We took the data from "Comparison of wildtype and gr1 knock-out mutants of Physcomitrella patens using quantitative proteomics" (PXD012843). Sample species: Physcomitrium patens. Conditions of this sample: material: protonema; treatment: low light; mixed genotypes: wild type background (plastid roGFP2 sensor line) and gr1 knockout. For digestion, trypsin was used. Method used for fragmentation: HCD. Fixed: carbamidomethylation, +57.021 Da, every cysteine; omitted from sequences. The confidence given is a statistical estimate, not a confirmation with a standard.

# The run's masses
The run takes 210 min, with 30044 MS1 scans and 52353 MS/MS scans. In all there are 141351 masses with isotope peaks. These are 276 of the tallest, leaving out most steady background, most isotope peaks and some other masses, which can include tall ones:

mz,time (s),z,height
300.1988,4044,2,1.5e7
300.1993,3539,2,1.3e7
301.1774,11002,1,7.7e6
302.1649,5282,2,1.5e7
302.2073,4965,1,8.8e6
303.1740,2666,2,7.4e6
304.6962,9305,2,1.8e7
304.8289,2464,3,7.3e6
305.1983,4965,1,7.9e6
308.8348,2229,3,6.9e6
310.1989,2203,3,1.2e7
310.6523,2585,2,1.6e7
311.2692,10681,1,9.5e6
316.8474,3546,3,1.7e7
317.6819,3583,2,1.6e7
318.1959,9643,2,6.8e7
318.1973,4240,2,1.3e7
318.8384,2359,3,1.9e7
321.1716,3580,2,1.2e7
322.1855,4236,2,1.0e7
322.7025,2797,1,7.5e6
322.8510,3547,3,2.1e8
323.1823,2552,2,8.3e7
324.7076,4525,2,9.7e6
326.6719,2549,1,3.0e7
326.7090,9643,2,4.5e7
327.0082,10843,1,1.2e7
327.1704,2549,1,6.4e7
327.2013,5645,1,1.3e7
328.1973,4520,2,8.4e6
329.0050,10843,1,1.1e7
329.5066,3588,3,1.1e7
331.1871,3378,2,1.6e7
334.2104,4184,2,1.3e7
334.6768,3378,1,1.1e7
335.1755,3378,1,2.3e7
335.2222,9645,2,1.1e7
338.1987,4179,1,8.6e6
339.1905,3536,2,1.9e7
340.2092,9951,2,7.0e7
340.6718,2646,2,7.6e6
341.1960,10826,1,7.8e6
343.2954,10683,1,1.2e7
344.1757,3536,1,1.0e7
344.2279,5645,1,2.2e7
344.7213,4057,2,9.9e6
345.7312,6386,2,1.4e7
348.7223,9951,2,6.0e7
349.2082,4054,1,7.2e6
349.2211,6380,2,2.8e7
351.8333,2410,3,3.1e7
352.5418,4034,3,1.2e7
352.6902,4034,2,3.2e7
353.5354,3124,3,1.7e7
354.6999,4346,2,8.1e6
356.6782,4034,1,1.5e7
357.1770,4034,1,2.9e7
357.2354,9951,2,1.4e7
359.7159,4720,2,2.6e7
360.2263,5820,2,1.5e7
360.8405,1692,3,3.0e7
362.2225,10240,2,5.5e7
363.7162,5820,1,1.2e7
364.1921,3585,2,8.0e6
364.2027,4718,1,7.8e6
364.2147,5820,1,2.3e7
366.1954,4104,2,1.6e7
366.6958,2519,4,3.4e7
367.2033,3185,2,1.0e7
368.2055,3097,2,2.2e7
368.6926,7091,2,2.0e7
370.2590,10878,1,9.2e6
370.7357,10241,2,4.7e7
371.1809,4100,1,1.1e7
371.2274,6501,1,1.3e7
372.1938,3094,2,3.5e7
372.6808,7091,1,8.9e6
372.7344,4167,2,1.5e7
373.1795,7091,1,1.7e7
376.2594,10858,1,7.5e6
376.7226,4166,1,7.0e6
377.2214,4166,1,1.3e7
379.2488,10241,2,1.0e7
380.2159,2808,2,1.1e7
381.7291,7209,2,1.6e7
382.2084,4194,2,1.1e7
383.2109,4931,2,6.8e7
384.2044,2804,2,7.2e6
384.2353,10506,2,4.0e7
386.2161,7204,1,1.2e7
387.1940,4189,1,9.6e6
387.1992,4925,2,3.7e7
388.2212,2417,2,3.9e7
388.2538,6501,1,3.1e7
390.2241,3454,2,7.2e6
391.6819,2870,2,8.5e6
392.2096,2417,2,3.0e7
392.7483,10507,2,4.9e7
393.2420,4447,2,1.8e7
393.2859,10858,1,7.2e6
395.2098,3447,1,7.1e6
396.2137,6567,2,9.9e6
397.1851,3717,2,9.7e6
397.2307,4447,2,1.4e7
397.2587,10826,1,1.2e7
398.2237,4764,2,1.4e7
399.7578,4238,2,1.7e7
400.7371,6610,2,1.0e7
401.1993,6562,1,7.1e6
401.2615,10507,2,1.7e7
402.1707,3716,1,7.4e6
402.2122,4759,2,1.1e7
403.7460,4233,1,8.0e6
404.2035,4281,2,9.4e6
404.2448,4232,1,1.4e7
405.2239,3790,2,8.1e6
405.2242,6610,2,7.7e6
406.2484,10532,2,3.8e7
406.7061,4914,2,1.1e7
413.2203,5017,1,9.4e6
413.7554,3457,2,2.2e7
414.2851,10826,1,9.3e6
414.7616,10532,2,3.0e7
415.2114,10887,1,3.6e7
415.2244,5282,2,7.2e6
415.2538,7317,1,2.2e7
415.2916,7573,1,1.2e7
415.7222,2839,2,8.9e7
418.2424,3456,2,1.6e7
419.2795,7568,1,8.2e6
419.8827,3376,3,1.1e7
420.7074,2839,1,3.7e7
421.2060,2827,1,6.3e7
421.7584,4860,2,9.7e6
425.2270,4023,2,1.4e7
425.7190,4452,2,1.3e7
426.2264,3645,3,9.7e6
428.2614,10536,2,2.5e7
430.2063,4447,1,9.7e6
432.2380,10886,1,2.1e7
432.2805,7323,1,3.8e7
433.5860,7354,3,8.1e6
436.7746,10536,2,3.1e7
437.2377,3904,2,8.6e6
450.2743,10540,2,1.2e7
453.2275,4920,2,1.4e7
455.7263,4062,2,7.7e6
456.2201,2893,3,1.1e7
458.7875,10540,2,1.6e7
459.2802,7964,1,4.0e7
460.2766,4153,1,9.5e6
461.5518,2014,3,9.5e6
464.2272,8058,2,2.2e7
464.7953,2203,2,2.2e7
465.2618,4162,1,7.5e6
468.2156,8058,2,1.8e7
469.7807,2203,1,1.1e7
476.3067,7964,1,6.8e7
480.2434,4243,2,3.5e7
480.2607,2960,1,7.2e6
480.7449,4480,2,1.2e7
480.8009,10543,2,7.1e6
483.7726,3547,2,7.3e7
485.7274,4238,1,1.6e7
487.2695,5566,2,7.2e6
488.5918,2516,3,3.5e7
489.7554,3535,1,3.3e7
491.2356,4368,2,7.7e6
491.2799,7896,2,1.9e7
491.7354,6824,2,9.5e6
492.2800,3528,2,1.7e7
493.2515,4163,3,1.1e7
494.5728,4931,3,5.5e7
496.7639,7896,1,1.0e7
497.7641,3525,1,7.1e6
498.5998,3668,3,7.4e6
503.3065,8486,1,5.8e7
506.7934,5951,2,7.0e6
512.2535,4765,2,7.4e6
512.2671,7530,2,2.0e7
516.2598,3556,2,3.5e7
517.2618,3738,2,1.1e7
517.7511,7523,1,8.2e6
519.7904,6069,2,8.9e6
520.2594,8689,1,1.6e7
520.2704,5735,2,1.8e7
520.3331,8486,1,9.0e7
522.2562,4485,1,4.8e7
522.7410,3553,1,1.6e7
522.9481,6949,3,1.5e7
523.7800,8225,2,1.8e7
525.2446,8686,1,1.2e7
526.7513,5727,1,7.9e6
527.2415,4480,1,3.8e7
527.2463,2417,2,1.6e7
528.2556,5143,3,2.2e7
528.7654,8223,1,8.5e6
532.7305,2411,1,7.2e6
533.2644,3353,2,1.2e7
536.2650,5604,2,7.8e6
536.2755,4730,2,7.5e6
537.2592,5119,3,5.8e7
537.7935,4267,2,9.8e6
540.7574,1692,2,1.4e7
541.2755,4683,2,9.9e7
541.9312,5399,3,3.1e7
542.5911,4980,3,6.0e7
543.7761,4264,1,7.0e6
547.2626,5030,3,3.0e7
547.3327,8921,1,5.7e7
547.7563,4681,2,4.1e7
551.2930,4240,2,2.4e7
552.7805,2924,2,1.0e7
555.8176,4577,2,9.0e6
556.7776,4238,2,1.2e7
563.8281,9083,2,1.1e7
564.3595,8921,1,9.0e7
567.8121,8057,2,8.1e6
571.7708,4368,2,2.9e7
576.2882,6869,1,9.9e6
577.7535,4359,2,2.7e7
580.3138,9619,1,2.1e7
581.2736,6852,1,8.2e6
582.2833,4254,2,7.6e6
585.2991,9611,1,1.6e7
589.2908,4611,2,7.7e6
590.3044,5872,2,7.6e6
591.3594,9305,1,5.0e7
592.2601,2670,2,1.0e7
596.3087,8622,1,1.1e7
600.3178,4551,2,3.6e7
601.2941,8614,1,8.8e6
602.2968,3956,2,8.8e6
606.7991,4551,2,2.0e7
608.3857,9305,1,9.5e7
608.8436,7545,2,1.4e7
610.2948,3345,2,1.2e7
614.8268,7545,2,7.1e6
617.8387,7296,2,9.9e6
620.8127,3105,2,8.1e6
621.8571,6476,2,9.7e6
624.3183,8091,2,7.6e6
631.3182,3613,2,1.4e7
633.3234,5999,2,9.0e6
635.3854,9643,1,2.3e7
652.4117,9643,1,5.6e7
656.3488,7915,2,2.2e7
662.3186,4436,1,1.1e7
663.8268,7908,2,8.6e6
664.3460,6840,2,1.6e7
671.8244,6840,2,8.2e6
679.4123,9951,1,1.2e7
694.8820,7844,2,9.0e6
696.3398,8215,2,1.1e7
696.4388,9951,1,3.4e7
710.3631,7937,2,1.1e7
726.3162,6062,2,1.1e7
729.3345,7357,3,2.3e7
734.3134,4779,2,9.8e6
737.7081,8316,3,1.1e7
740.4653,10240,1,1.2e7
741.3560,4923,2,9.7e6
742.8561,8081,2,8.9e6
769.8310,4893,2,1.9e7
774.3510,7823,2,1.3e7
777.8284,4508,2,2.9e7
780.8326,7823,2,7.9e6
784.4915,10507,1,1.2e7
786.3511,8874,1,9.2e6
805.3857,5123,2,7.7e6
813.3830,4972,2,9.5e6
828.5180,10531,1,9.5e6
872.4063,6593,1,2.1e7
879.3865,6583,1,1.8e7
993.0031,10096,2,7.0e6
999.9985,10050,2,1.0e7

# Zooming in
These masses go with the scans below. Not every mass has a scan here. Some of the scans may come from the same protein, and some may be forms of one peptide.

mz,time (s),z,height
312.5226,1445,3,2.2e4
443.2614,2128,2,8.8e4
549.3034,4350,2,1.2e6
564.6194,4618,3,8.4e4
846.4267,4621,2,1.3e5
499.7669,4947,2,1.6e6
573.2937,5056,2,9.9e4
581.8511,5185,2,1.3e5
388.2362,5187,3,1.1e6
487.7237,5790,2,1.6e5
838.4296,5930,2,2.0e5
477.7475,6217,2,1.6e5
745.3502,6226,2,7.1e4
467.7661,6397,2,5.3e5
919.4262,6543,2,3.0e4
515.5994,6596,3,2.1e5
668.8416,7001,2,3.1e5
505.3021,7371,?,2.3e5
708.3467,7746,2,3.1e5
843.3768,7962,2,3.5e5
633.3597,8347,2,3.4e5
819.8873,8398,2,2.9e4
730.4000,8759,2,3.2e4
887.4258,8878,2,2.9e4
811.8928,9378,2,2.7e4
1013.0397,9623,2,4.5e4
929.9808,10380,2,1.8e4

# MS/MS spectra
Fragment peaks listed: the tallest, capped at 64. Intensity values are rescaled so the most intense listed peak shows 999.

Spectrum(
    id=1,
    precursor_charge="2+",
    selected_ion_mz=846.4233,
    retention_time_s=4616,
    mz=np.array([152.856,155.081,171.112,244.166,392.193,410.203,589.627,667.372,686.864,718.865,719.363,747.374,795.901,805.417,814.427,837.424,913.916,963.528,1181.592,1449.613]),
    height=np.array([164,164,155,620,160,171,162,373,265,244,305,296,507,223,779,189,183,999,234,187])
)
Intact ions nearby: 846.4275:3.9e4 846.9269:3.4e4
First choice: TPGPGTAM(ox)PQAPAGPTPK, 90%
Assigned peaks: 155.081 [PG internal]; 171.112 [a2]; 244.166 [y2]; 392.193 [b5-H2O]; 410.203 [b5]; 667.372 [y7]; 686.864 [y15-CH4SO(2+)]; 718.865 [y15(2+)]; 719.363 [y15(2+) 13C]; 747.374 [y16(2+)]; 795.901 [y17(2+)]; 814.427 [precursor-CH4SO(2+)]; 837.424 [precursor-H2O(2+)]; 963.528 [y10]; 1181.592 [y12]

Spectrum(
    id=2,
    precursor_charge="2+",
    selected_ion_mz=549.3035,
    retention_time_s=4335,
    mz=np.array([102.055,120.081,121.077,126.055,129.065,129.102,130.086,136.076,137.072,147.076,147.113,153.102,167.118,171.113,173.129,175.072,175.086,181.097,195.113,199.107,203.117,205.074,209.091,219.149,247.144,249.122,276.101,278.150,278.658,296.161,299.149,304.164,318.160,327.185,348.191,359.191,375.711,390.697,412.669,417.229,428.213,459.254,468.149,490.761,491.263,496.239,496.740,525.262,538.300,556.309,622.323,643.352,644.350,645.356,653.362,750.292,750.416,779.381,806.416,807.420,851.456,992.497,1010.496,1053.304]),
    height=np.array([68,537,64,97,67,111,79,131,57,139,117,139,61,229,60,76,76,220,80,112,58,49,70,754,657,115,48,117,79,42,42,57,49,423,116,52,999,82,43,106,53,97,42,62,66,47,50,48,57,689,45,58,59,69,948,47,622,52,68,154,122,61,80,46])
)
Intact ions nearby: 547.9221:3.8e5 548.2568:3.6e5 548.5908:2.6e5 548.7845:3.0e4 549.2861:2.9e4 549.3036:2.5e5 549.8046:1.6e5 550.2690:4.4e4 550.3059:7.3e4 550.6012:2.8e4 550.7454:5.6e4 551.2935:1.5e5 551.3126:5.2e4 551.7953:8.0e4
First choice: VFTPPPPGSAK, 99%
Assigned peaks: 120.081 [Imm-F]; 129.102 [y1-H2O]; 130.086 [y1-NH3]; 147.113 [y1]; 167.118 [PP-CO internal]; 171.113 [TP-CO internal]; 181.097 [TP-H2O internal]; 195.113 [PP internal]; 199.107 [TP internal]; 219.149 [a2]; 247.144 [b2]; 249.122 [FT internal]; 278.150 [TPP-H2O internal]; 278.658 [y6(2+)]; 296.161 [TPP internal]; 327.185 [y7(2+)]; 348.191 [b3]; 375.711 [y8(2+)]; 417.229 [y9-H2O(2+)]; 459.254 [y5]; 490.761 [y10-H2O(2+)]; 491.263 [y10-H2O(2+) 13C]; 538.300 [y6-H2O]; 556.309 [y6]; 653.362 [y7]; 750.416 [y8]; 851.456 [y9]

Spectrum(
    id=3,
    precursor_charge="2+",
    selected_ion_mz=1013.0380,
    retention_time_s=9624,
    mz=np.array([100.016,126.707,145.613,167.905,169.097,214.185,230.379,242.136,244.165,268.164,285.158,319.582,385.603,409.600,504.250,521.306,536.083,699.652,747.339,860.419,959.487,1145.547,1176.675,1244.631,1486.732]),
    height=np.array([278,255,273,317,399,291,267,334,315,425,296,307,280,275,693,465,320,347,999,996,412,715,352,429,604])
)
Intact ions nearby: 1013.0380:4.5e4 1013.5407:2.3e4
First choice: IGTPAVLEVDAVIGADGANSR, 90%
Assigned peaks: 169.097 [PA internal]; 244.165 [a3]; 268.164 [PAV internal]; 504.250 [y5]; 521.306 [b6-H2O]; 747.339 [y8]; 860.419 [y9]; 959.487 [y10]; 1145.547 [y12]; 1244.631 [y13]; 1486.732 [y15]

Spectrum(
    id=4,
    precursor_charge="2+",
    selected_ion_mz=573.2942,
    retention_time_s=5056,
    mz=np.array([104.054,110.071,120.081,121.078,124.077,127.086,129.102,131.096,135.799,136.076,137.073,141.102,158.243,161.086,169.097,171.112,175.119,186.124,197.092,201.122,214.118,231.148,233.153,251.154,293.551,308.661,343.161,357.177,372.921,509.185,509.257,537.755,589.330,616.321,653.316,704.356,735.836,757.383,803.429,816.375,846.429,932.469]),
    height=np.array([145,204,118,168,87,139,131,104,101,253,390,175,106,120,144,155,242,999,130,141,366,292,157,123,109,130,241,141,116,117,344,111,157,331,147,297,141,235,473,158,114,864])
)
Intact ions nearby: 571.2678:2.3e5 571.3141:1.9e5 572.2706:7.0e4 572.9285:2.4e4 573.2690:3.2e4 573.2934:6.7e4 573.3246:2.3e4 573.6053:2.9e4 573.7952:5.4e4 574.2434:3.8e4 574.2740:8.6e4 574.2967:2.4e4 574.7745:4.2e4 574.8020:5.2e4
First choice: NVEVDETLAR, 99%
Assigned peaks: 175.119 [y1]; 186.124 [a2]; 197.092 [b2-NH3]; 214.118 [b2]; 343.161 [b3]; 589.330 [y5]; 704.356 [y6]; 803.429 [y7]; 932.469 [y8]

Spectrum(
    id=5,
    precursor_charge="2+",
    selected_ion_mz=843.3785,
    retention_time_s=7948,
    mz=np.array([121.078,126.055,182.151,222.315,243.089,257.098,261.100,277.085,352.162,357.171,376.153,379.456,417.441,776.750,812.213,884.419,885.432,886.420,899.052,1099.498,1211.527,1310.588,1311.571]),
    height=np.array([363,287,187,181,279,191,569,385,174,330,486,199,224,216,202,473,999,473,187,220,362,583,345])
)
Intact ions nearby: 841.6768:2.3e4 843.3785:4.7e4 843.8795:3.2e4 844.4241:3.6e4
First choice: M(ox)EVVETEEGFGWTR, 60%
Assigned peaks: 277.085 [b2]; 376.153 [b3]; 1211.527 [y10]; 1310.588 [y11]

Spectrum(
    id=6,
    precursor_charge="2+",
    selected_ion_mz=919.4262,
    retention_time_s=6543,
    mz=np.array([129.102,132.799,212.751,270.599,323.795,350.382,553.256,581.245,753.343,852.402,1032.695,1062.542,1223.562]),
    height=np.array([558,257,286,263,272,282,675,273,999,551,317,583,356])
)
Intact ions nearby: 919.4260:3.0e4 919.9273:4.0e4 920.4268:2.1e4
First choice: GSGTANQCPIVAEGSDKF, 60%
Assigned peaks: 553.256 [y5]; 753.343 [y7]; 852.402 [y8]; 1062.542 [y10]

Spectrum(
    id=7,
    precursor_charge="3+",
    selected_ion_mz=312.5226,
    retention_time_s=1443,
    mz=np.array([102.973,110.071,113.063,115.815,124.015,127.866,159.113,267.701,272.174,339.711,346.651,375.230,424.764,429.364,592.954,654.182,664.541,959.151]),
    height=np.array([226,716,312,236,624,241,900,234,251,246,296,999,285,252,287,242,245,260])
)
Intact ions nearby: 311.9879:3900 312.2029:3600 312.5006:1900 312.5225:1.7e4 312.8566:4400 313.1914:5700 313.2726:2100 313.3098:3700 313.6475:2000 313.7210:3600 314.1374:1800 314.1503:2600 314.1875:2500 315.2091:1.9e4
First choice: SVAHLRPR, 90%
Assigned peaks: 110.071 [Imm-H]; 159.113 [a2]; 272.174 [y2]; 339.711 [y5(2+)]; 375.230 [y6(2+)]; 424.764 [y7(2+)]

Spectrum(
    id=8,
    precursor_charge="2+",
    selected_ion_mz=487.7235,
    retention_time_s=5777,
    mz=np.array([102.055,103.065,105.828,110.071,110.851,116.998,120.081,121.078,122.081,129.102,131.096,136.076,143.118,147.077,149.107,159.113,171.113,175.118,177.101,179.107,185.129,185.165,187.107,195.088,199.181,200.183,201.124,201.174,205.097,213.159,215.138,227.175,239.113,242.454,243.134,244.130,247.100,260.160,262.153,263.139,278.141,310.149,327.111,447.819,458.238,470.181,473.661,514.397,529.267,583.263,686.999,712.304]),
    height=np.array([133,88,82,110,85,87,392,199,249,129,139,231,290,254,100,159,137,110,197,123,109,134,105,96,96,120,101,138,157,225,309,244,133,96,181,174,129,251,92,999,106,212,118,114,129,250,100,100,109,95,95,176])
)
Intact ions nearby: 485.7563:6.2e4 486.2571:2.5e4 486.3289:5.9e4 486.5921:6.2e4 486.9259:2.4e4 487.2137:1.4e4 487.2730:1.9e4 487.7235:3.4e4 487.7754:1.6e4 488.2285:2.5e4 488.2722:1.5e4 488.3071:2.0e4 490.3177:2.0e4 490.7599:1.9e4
First choice: THACIEPF, 95%
Assigned peaks: 102.055 [Imm-E]; 110.071 [Imm-H]; 120.081 [Imm-F]; 239.113 [b2]; 263.139 [y2]; 310.149 [b3]; 470.181 [b4]; 583.263 [b5]; 712.304 [b6]

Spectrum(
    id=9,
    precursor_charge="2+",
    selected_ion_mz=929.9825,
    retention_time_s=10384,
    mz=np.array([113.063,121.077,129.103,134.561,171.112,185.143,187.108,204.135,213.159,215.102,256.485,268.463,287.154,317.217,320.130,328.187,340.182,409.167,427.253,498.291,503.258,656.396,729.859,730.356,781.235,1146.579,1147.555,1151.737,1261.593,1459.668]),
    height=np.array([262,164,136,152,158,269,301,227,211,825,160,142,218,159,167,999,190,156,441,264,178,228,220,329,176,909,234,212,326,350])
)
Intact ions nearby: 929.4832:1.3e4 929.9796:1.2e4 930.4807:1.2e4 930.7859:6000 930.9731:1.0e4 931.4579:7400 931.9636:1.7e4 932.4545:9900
First choice: DVIVAVDPDDYPEILGK selected as M+1, 99%
Assigned peaks: 129.103 [y1-H2O]; 171.112 [VA internal]; 187.108 [a2]; 204.135 [y2]; 213.159 [VI internal]; 215.102 [b2]; 317.217 [y3]; 328.187 [b3]; 427.253 [b4]; 498.291 [b5]; 656.396 [y6]; 1146.579 [y10]; 1261.593 [y11]

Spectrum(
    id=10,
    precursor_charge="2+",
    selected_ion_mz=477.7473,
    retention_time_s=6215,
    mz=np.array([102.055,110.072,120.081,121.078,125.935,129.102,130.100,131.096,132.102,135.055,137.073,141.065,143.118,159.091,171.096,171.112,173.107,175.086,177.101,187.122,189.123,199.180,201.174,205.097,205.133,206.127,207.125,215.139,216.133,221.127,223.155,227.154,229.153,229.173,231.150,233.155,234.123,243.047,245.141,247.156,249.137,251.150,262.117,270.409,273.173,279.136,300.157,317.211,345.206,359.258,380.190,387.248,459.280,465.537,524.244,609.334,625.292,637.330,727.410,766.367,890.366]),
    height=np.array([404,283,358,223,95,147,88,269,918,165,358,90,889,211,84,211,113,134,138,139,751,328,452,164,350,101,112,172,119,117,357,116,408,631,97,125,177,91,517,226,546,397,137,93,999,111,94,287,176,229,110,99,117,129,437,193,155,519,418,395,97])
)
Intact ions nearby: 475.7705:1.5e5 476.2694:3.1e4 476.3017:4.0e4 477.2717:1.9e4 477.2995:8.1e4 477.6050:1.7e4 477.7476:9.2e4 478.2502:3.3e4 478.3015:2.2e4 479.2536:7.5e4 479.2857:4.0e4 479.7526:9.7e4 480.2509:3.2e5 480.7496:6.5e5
First choice: HIESGLEGL, 99%
Assigned peaks: 102.055 [Imm-E]; 110.072 [Imm-H]; 132.102 [y1]; 171.112 [y2-H2O]; 189.123 [y2]; 223.155 [a2]; 251.150 [b2]; 300.157 [y3-H2O]; 380.190 [b3]; 524.244 [b5]; 609.334 [a6]; 637.330 [b6]; 766.367 [b7]

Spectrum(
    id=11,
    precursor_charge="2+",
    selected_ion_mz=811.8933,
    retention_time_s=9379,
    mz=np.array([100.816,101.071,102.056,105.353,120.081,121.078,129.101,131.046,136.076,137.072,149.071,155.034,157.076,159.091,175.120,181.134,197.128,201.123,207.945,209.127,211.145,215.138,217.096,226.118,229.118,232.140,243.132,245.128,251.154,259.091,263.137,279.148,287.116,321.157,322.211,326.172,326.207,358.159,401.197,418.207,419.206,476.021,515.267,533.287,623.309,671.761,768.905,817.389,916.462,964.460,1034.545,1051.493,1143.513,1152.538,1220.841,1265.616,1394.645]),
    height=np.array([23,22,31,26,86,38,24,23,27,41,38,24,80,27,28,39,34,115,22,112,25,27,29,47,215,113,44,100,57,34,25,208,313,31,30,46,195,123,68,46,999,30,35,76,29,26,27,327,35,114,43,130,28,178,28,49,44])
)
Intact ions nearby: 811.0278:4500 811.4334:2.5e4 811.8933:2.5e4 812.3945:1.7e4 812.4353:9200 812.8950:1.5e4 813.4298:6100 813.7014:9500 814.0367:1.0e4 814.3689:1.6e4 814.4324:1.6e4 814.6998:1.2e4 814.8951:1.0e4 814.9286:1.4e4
First choice: VEELTSFPEMLDGR, 99%
Assigned peaks: 102.056 [Imm-E]; 120.081 [Imm-F]; 175.120 [y1]; 201.123 [a2]; 229.118 [b2]; 232.140 [y2]; 358.159 [b3]; 817.389 [y7]; 964.460 [y8]; 1051.493 [y9]; 1152.538 [y10]; 1265.616 [y11]; 1394.645 [y12]

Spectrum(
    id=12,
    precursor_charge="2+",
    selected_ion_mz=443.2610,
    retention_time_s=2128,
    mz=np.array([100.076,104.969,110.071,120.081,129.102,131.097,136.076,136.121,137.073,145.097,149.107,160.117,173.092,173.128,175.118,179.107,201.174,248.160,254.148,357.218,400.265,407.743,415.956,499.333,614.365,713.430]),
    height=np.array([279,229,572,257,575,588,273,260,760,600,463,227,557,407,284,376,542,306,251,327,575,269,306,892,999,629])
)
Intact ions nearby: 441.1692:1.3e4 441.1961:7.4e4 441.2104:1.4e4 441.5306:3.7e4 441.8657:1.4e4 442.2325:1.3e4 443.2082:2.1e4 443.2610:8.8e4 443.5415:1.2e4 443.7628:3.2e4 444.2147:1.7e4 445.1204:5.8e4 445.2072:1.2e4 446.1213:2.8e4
First choice: ATVDVPKR, 99%
Assigned peaks: 145.097 [a2]; 173.092 [b2]; 175.118 [y1]; 254.148 [b3-H2O]; 357.218 [y6(2+)]; 400.265 [y3]; 407.743 [y7(2+)]; 499.333 [y4]; 614.365 [y5]; 713.430 [y6]

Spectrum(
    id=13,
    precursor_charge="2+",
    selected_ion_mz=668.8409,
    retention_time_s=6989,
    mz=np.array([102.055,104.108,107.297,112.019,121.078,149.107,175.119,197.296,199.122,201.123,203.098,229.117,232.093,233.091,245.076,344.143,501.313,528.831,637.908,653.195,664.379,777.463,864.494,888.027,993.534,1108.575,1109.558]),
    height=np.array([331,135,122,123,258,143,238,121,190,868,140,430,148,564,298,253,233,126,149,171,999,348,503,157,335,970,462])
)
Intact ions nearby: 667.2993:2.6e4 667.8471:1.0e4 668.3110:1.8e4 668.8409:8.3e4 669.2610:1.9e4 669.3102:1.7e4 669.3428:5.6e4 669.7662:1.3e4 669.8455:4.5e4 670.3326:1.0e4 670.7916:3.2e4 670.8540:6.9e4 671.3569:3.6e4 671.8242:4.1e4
First choice: VEDESIYINVR, 99%
Assigned peaks: 102.055 [Imm-E]; 175.119 [y1]; 201.123 [a2]; 229.117 [b2]; 245.076 [ED internal]; 344.143 [b3]; 501.313 [y4]; 664.379 [y5]; 777.463 [y6]; 864.494 [y7]; 993.534 [y8]; 1108.575 [y9]

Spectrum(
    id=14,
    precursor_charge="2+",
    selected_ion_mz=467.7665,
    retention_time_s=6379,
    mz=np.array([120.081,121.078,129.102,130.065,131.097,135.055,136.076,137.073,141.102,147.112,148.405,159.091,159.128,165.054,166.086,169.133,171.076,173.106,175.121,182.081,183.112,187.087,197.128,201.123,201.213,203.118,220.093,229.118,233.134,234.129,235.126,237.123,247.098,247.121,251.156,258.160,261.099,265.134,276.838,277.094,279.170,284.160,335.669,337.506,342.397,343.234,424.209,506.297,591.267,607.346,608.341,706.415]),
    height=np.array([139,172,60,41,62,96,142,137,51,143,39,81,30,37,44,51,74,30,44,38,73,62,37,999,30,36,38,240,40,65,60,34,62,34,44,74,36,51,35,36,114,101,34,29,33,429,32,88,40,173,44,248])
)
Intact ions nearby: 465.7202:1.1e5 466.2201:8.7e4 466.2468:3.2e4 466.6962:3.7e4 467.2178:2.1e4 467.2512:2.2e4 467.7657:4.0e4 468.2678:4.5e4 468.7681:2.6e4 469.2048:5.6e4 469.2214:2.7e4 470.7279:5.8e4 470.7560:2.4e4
First choice: DLVTYPVK, 99%
Assigned peaks: 129.102 [y1-H2O]; 136.076 [Imm-Y]; 147.112 [y1]; 169.133 [PV-CO internal]; 197.128 [PV internal]; 201.123 [a2]; 229.118 [b2]; 343.234 [y3]; 506.297 [y4]; 607.346 [y5]; 706.415 [y6]

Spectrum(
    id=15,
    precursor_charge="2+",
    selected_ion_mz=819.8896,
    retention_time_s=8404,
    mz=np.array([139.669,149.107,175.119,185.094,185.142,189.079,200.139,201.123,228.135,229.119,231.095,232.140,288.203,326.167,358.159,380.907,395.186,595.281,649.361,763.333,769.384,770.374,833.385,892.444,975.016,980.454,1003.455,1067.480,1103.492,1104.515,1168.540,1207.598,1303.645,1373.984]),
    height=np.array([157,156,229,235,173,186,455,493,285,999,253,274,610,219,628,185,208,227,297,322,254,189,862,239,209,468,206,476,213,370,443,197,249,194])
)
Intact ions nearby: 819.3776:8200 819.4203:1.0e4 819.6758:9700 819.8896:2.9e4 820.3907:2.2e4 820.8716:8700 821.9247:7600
Compared with scan 11, the neutral mass is about 15.99 Da heavier. The peaks in common include scan 11's b2, b3, y1 and y2. Shifted by that mass: scan 11's y7 to 833.385, y8 to 980.454, y9 to 1067.480, y10 to 1168.540.
First choice: VEELTSFPEM(ox)LDGR, 99%
Assigned peaks: 175.119 [y1]; 201.123 [a2]; 229.119 [b2]; 232.140 [y2]; 358.159 [b3]; 769.384 [y7-CH4SO]; 833.385 [y7]; 980.454 [y8]; 1067.480 [y9]; 1168.540 [y10]

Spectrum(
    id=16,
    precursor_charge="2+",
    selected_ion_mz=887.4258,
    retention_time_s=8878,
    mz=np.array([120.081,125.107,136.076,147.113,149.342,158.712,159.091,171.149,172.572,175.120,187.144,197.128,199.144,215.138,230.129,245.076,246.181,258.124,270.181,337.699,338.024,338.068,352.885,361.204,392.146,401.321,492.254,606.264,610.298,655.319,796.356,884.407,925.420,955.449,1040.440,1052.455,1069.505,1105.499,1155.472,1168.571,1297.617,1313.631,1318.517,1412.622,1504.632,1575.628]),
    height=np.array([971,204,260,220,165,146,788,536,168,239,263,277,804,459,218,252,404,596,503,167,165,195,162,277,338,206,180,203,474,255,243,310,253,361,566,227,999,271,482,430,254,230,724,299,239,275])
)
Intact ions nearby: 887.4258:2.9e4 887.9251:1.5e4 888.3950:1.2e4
First choice: LTFDEVNAQTYMDVK, 99%
Assigned peaks: 120.081 [Imm-F]; 136.076 [Imm-Y]; 147.113 [y1]; 187.144 [a2]; 197.128 [b2-H2O]; 215.138 [b2]; 246.181 [y2]; 361.204 [y3]; 392.146 [FDE internal]; 492.254 [y4]; 655.319 [y5]; 884.407 [y7]; 955.449 [y8]; 1052.455 [y9-NH3]; 1069.505 [y9]; 1168.571 [y10]; 1297.617 [y11]; 1412.622 [y12]

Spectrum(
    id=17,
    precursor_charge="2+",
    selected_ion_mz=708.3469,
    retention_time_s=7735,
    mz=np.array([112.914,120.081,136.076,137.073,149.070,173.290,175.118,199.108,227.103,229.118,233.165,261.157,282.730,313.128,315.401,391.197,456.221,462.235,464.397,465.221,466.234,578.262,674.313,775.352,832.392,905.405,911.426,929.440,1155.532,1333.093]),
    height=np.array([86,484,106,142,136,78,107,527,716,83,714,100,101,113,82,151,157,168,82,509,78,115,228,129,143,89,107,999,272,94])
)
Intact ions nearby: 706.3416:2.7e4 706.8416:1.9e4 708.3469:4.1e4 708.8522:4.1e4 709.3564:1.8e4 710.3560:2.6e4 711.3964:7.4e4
First choice: FIPEPGTPDWEK, 99%
Assigned peaks: 120.081 [Imm-F]; 199.108 [TP internal]; 227.103 [PE internal]; 233.165 [a2]; 261.157 [b2]; 456.221 [y8-H2O(2+)]; 462.235 [y3]; 465.221 [y8(2+)]; 578.262 [y10(2+)]; 674.313 [y5]; 775.352 [y6]; 832.392 [y7]; 911.426 [y8-H2O]; 929.440 [y8]; 1155.532 [y10]

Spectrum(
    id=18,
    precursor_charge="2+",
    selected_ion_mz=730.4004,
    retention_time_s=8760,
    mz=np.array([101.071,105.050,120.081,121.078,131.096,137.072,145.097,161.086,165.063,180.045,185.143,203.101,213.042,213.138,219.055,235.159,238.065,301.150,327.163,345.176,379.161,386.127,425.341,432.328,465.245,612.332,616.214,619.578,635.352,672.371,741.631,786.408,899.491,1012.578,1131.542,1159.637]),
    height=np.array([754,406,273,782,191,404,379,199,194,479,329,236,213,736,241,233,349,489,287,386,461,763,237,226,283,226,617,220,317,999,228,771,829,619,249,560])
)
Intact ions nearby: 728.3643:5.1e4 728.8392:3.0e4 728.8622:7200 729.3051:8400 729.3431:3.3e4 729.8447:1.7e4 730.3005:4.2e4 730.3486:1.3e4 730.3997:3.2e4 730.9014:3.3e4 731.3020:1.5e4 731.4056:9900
First choice: TAQFLLNPIEASR, 90%
Assigned peaks: 101.071 [Imm-Q]; 120.081 [Imm-F]; 145.097 [a2]; 301.150 [b3]; 635.352 [y11-H2O(2+)]; 672.371 [y6]; 786.408 [y7]; 899.491 [y8]; 1012.578 [y9]; 1159.637 [y10]

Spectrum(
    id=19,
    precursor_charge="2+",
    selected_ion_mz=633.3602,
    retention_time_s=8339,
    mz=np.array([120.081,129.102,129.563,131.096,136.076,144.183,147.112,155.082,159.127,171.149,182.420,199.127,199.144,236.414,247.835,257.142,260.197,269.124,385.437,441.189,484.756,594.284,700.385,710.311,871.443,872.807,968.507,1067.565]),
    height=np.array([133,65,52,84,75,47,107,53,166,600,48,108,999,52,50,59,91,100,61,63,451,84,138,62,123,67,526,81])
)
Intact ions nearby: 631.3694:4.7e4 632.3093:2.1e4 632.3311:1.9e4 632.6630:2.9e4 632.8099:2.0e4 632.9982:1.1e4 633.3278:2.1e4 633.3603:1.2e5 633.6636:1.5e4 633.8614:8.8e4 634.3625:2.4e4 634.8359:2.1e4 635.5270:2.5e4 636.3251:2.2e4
First choice: VVVPGNPLDDLK, 50% or VVVPGNPLDDIK, 50%
Assigned peaks (best match): 129.102 [y1-H2O]; 147.112 [y1]; 155.082 [PG internal]; 171.149 [a2]; 199.144 [b2]; 260.197 [y2]; 269.124 [PGN internal]; 484.756 [y9(2+)]; 594.284 [PGNPLD internal]; 700.385 [y6]; 871.443 [y8]; 968.507 [y9]; 1067.565 [y10]

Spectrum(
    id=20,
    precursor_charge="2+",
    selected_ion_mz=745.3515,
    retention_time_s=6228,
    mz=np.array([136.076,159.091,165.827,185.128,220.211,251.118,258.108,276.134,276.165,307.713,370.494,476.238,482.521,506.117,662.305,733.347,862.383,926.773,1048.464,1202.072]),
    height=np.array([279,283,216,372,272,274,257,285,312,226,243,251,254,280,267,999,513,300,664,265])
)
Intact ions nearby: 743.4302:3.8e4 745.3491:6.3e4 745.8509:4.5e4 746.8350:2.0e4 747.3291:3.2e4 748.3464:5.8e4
First choice: LAAGEWEAADAETR, 99%
Assigned peaks: 159.091 [Imm-W]; 185.128 [b2]; 258.108 [AGE internal]; 276.165 [y2]; 476.238 [y4]; 662.305 [y6]; 733.347 [y7]; 862.383 [y8]; 1048.464 [y9]

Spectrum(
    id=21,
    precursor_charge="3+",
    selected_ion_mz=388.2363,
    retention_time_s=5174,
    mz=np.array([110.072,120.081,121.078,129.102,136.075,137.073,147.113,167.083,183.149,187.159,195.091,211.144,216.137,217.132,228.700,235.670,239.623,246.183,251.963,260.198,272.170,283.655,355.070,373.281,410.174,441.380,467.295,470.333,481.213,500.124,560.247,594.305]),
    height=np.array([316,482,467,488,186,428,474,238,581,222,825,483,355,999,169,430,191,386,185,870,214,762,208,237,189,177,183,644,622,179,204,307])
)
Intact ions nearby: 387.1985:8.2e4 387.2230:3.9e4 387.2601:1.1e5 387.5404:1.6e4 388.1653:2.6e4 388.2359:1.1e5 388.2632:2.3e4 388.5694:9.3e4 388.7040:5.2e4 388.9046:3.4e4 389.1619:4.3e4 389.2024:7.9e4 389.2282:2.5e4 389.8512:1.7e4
First choice: SGQHAIVPILK, 99%
Assigned peaks: 110.072 [Imm-H]; 129.102 [y1-H2O]; 147.113 [y1]; 235.670 [y4(2+)]; 260.198 [y2]; 373.281 [y3]; 410.174 [b4]; 470.333 [y4]; 481.213 [b5]; 594.305 [b6]

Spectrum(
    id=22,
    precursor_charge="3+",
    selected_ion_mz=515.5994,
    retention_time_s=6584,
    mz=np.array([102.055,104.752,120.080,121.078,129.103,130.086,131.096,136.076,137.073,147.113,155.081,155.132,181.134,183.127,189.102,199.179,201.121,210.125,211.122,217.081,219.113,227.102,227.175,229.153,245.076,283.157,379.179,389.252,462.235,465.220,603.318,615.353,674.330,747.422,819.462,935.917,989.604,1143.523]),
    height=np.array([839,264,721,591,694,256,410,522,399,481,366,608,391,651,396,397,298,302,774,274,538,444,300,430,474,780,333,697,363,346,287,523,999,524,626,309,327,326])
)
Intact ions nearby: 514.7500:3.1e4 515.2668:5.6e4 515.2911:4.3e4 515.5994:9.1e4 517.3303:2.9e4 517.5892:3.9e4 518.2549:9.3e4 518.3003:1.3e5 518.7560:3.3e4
First choice: KFIPEPGTPDWEK selected as M+1, 85%
Assigned peaks: 102.055 [Imm-E]; 120.080 [Imm-F]; 129.103 [y1-H2O]; 130.086 [y1-NH3]; 147.113 [y1]; 379.179 [y6-H2O(2+)]; 389.252 [b3]; 462.235 [y3]; 465.220 [y8(2+)]; 615.353 [b5]

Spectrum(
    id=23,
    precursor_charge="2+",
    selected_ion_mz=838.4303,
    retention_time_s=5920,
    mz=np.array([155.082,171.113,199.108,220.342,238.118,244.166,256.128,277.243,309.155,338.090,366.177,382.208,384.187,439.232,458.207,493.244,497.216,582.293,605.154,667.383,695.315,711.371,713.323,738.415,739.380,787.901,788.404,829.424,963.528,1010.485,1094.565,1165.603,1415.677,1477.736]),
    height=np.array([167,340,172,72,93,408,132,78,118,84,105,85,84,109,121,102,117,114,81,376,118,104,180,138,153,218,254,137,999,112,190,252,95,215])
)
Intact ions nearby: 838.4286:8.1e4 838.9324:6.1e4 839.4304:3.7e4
Against scan 1, this peptide measures about 15.99 Da lighter. Shared peaks include that scan's y2, y7 and y10. Moved by the same mass, divided by the ion's charge: that scan's y12 to 1165.603, y16(2+) to 739.380, y17(2+) to 787.901.
First choice: TPGPGTAMPQAPAGPTPK, 99%
Assigned peaks: 155.082 [PG internal]; 171.113 [a2]; 199.108 [b2]; 238.118 [b3-H2O]; 244.166 [y2]; 256.128 [b3]; 309.155 [PGPG internal]; 458.207 [PGTAM internal]; 493.244 [b6-H2O]; 582.293 [b7]; 667.383 [y7]; 695.315 [b8-H2O]; 713.323 [b8]; 738.415 [y8]; 739.380 [y16(2+)]; 787.901 [y17(2+)]; 788.404 [y17(2+) 13C]; 829.424 [precursor-H2O(2+)]; 963.528 [y10]; 1094.565 [y11]; 1165.603 [y12]; 1415.677 [b16-NH3]; 1477.736 [y16]

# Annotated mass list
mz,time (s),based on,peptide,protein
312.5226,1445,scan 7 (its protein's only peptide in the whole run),SVAHLRPR,asparagine--tRNA ligase (A0A2K1LB12) (rests on one peptide)
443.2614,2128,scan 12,ATVDVPKR,Lipoxygenase (A0A2K1LA62)
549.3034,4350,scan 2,VFTPPPPGSAK,Lipoxygenase (A0A2K1LA62)
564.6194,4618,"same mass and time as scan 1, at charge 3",TPGPGTAM(ox)PQAPAGPTPK,Lipoxygenase (A0A2K1LA62)
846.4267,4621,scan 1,TPGPGTAM(ox)PQAPAGPTPK,Lipoxygenase (A0A2K1LA62)
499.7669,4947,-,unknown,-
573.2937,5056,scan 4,NVEVDETLAR,MGS-like domain-containing protein (A0A2K1JS14)
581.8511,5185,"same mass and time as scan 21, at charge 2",SGQHAIVPILK,Lipoxygenase (A0A2K1LA62)
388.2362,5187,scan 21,SGQHAIVPILK,Lipoxygenase (A0A2K1LA62)
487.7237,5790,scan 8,THACIEPF,Lipoxygenase (A0A2K1LA62)
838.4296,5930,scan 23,TPGPGTAMPQAPAGPTPK,Lipoxygenase (A0A2K1LA62)
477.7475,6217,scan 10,HIESGLEGL,Lipoxygenase (A0A2K1LA62)
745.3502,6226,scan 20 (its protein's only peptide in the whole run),LAAGEWEAADAETR,GUN4-like domain-containing protein (A0A2K1IDR1) (rests on one peptide)
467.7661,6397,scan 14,DLVTYPVK,Rieske domain-containing protein (A0A2K1KEX8)
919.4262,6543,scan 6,GSGTANQCPIVAEGSDKF (uncertain),"33 kDa subunit of oxygen evolving system of photosystem II (A9RS28), if the peptide is right"
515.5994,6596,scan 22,KFIPEPGTPDWEK selected as M+1,Lipoxygenase (A0A2K1LA62)
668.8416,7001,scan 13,VEDESIYINVR,Rieske domain-containing protein (A0A2K1KEX8)
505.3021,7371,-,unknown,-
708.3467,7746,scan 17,FIPEPGTPDWEK,Lipoxygenase (A0A2K1LA62)
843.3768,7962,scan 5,M(ox)EVVETEEGFGWTR (uncertain),"Rieske domain-containing protein (A0A2K1KEX8), if the peptide is right"
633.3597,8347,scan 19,VVVPGNPLDDLK (I or L uncertain),"Geranylgeranyl diphosphate reductase, chloroplastic (A9U1T8)"
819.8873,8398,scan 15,VEELTSFPEM(ox)LDGR,MGS-like domain-containing protein (A0A2K1JS14)
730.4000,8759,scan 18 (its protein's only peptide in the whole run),TAQFLLNPIEASR,Uncharacterized protein (A0A2K1JBX2) (rests on one peptide)
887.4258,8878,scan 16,LTFDEVNAQTYMDVK,33 kDa subunit of oxygen evolving system of photosystem II (A9RS28)
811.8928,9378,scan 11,VEELTSFPEMLDGR,MGS-like domain-containing protein (A0A2K1JS14)
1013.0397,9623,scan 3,IGTPAVLEVDAVIGADGANSR,"Geranylgeranyl diphosphate reductase, chloroplastic (A9U1T8)"
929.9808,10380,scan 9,DVIVAVDPDDYPEILGK selected as M+1,MGS-like domain-containing protein (A0A2K1JS14)

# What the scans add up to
- Scans 1, 2, 8, 10, 12, 17, 21, 22 and 23: 8 peptides of Lipoxygenase (LOC112282145, A0A2K1LA62). These scans cover residues 4-29, 362-372, 503-511, 582-592, 620-627 and 831-843 of its 956 residues.
- Scans 3 and 19: 2 peptides of Geranylgeranyl diphosphate reductase, chloroplastic (LOC112295439, A9U1T8). These scans cover residues 254-274 and 489-500 of its 524 residues.
- Scans 4, 9, 11 and 15: 3 peptides of MGS-like domain-containing protein (LOC112289726, A0A2K1JS14). These scans cover residues 144-157, 235-251 and 415-424 of its 628 residues.
- Scans 13 and 14: 2 peptides of Rieske domain-containing protein (LOC112283070, A0A2K1KEX8). These scans cover residues 184-202 of its 296 residues. Scan 5 may belong here too.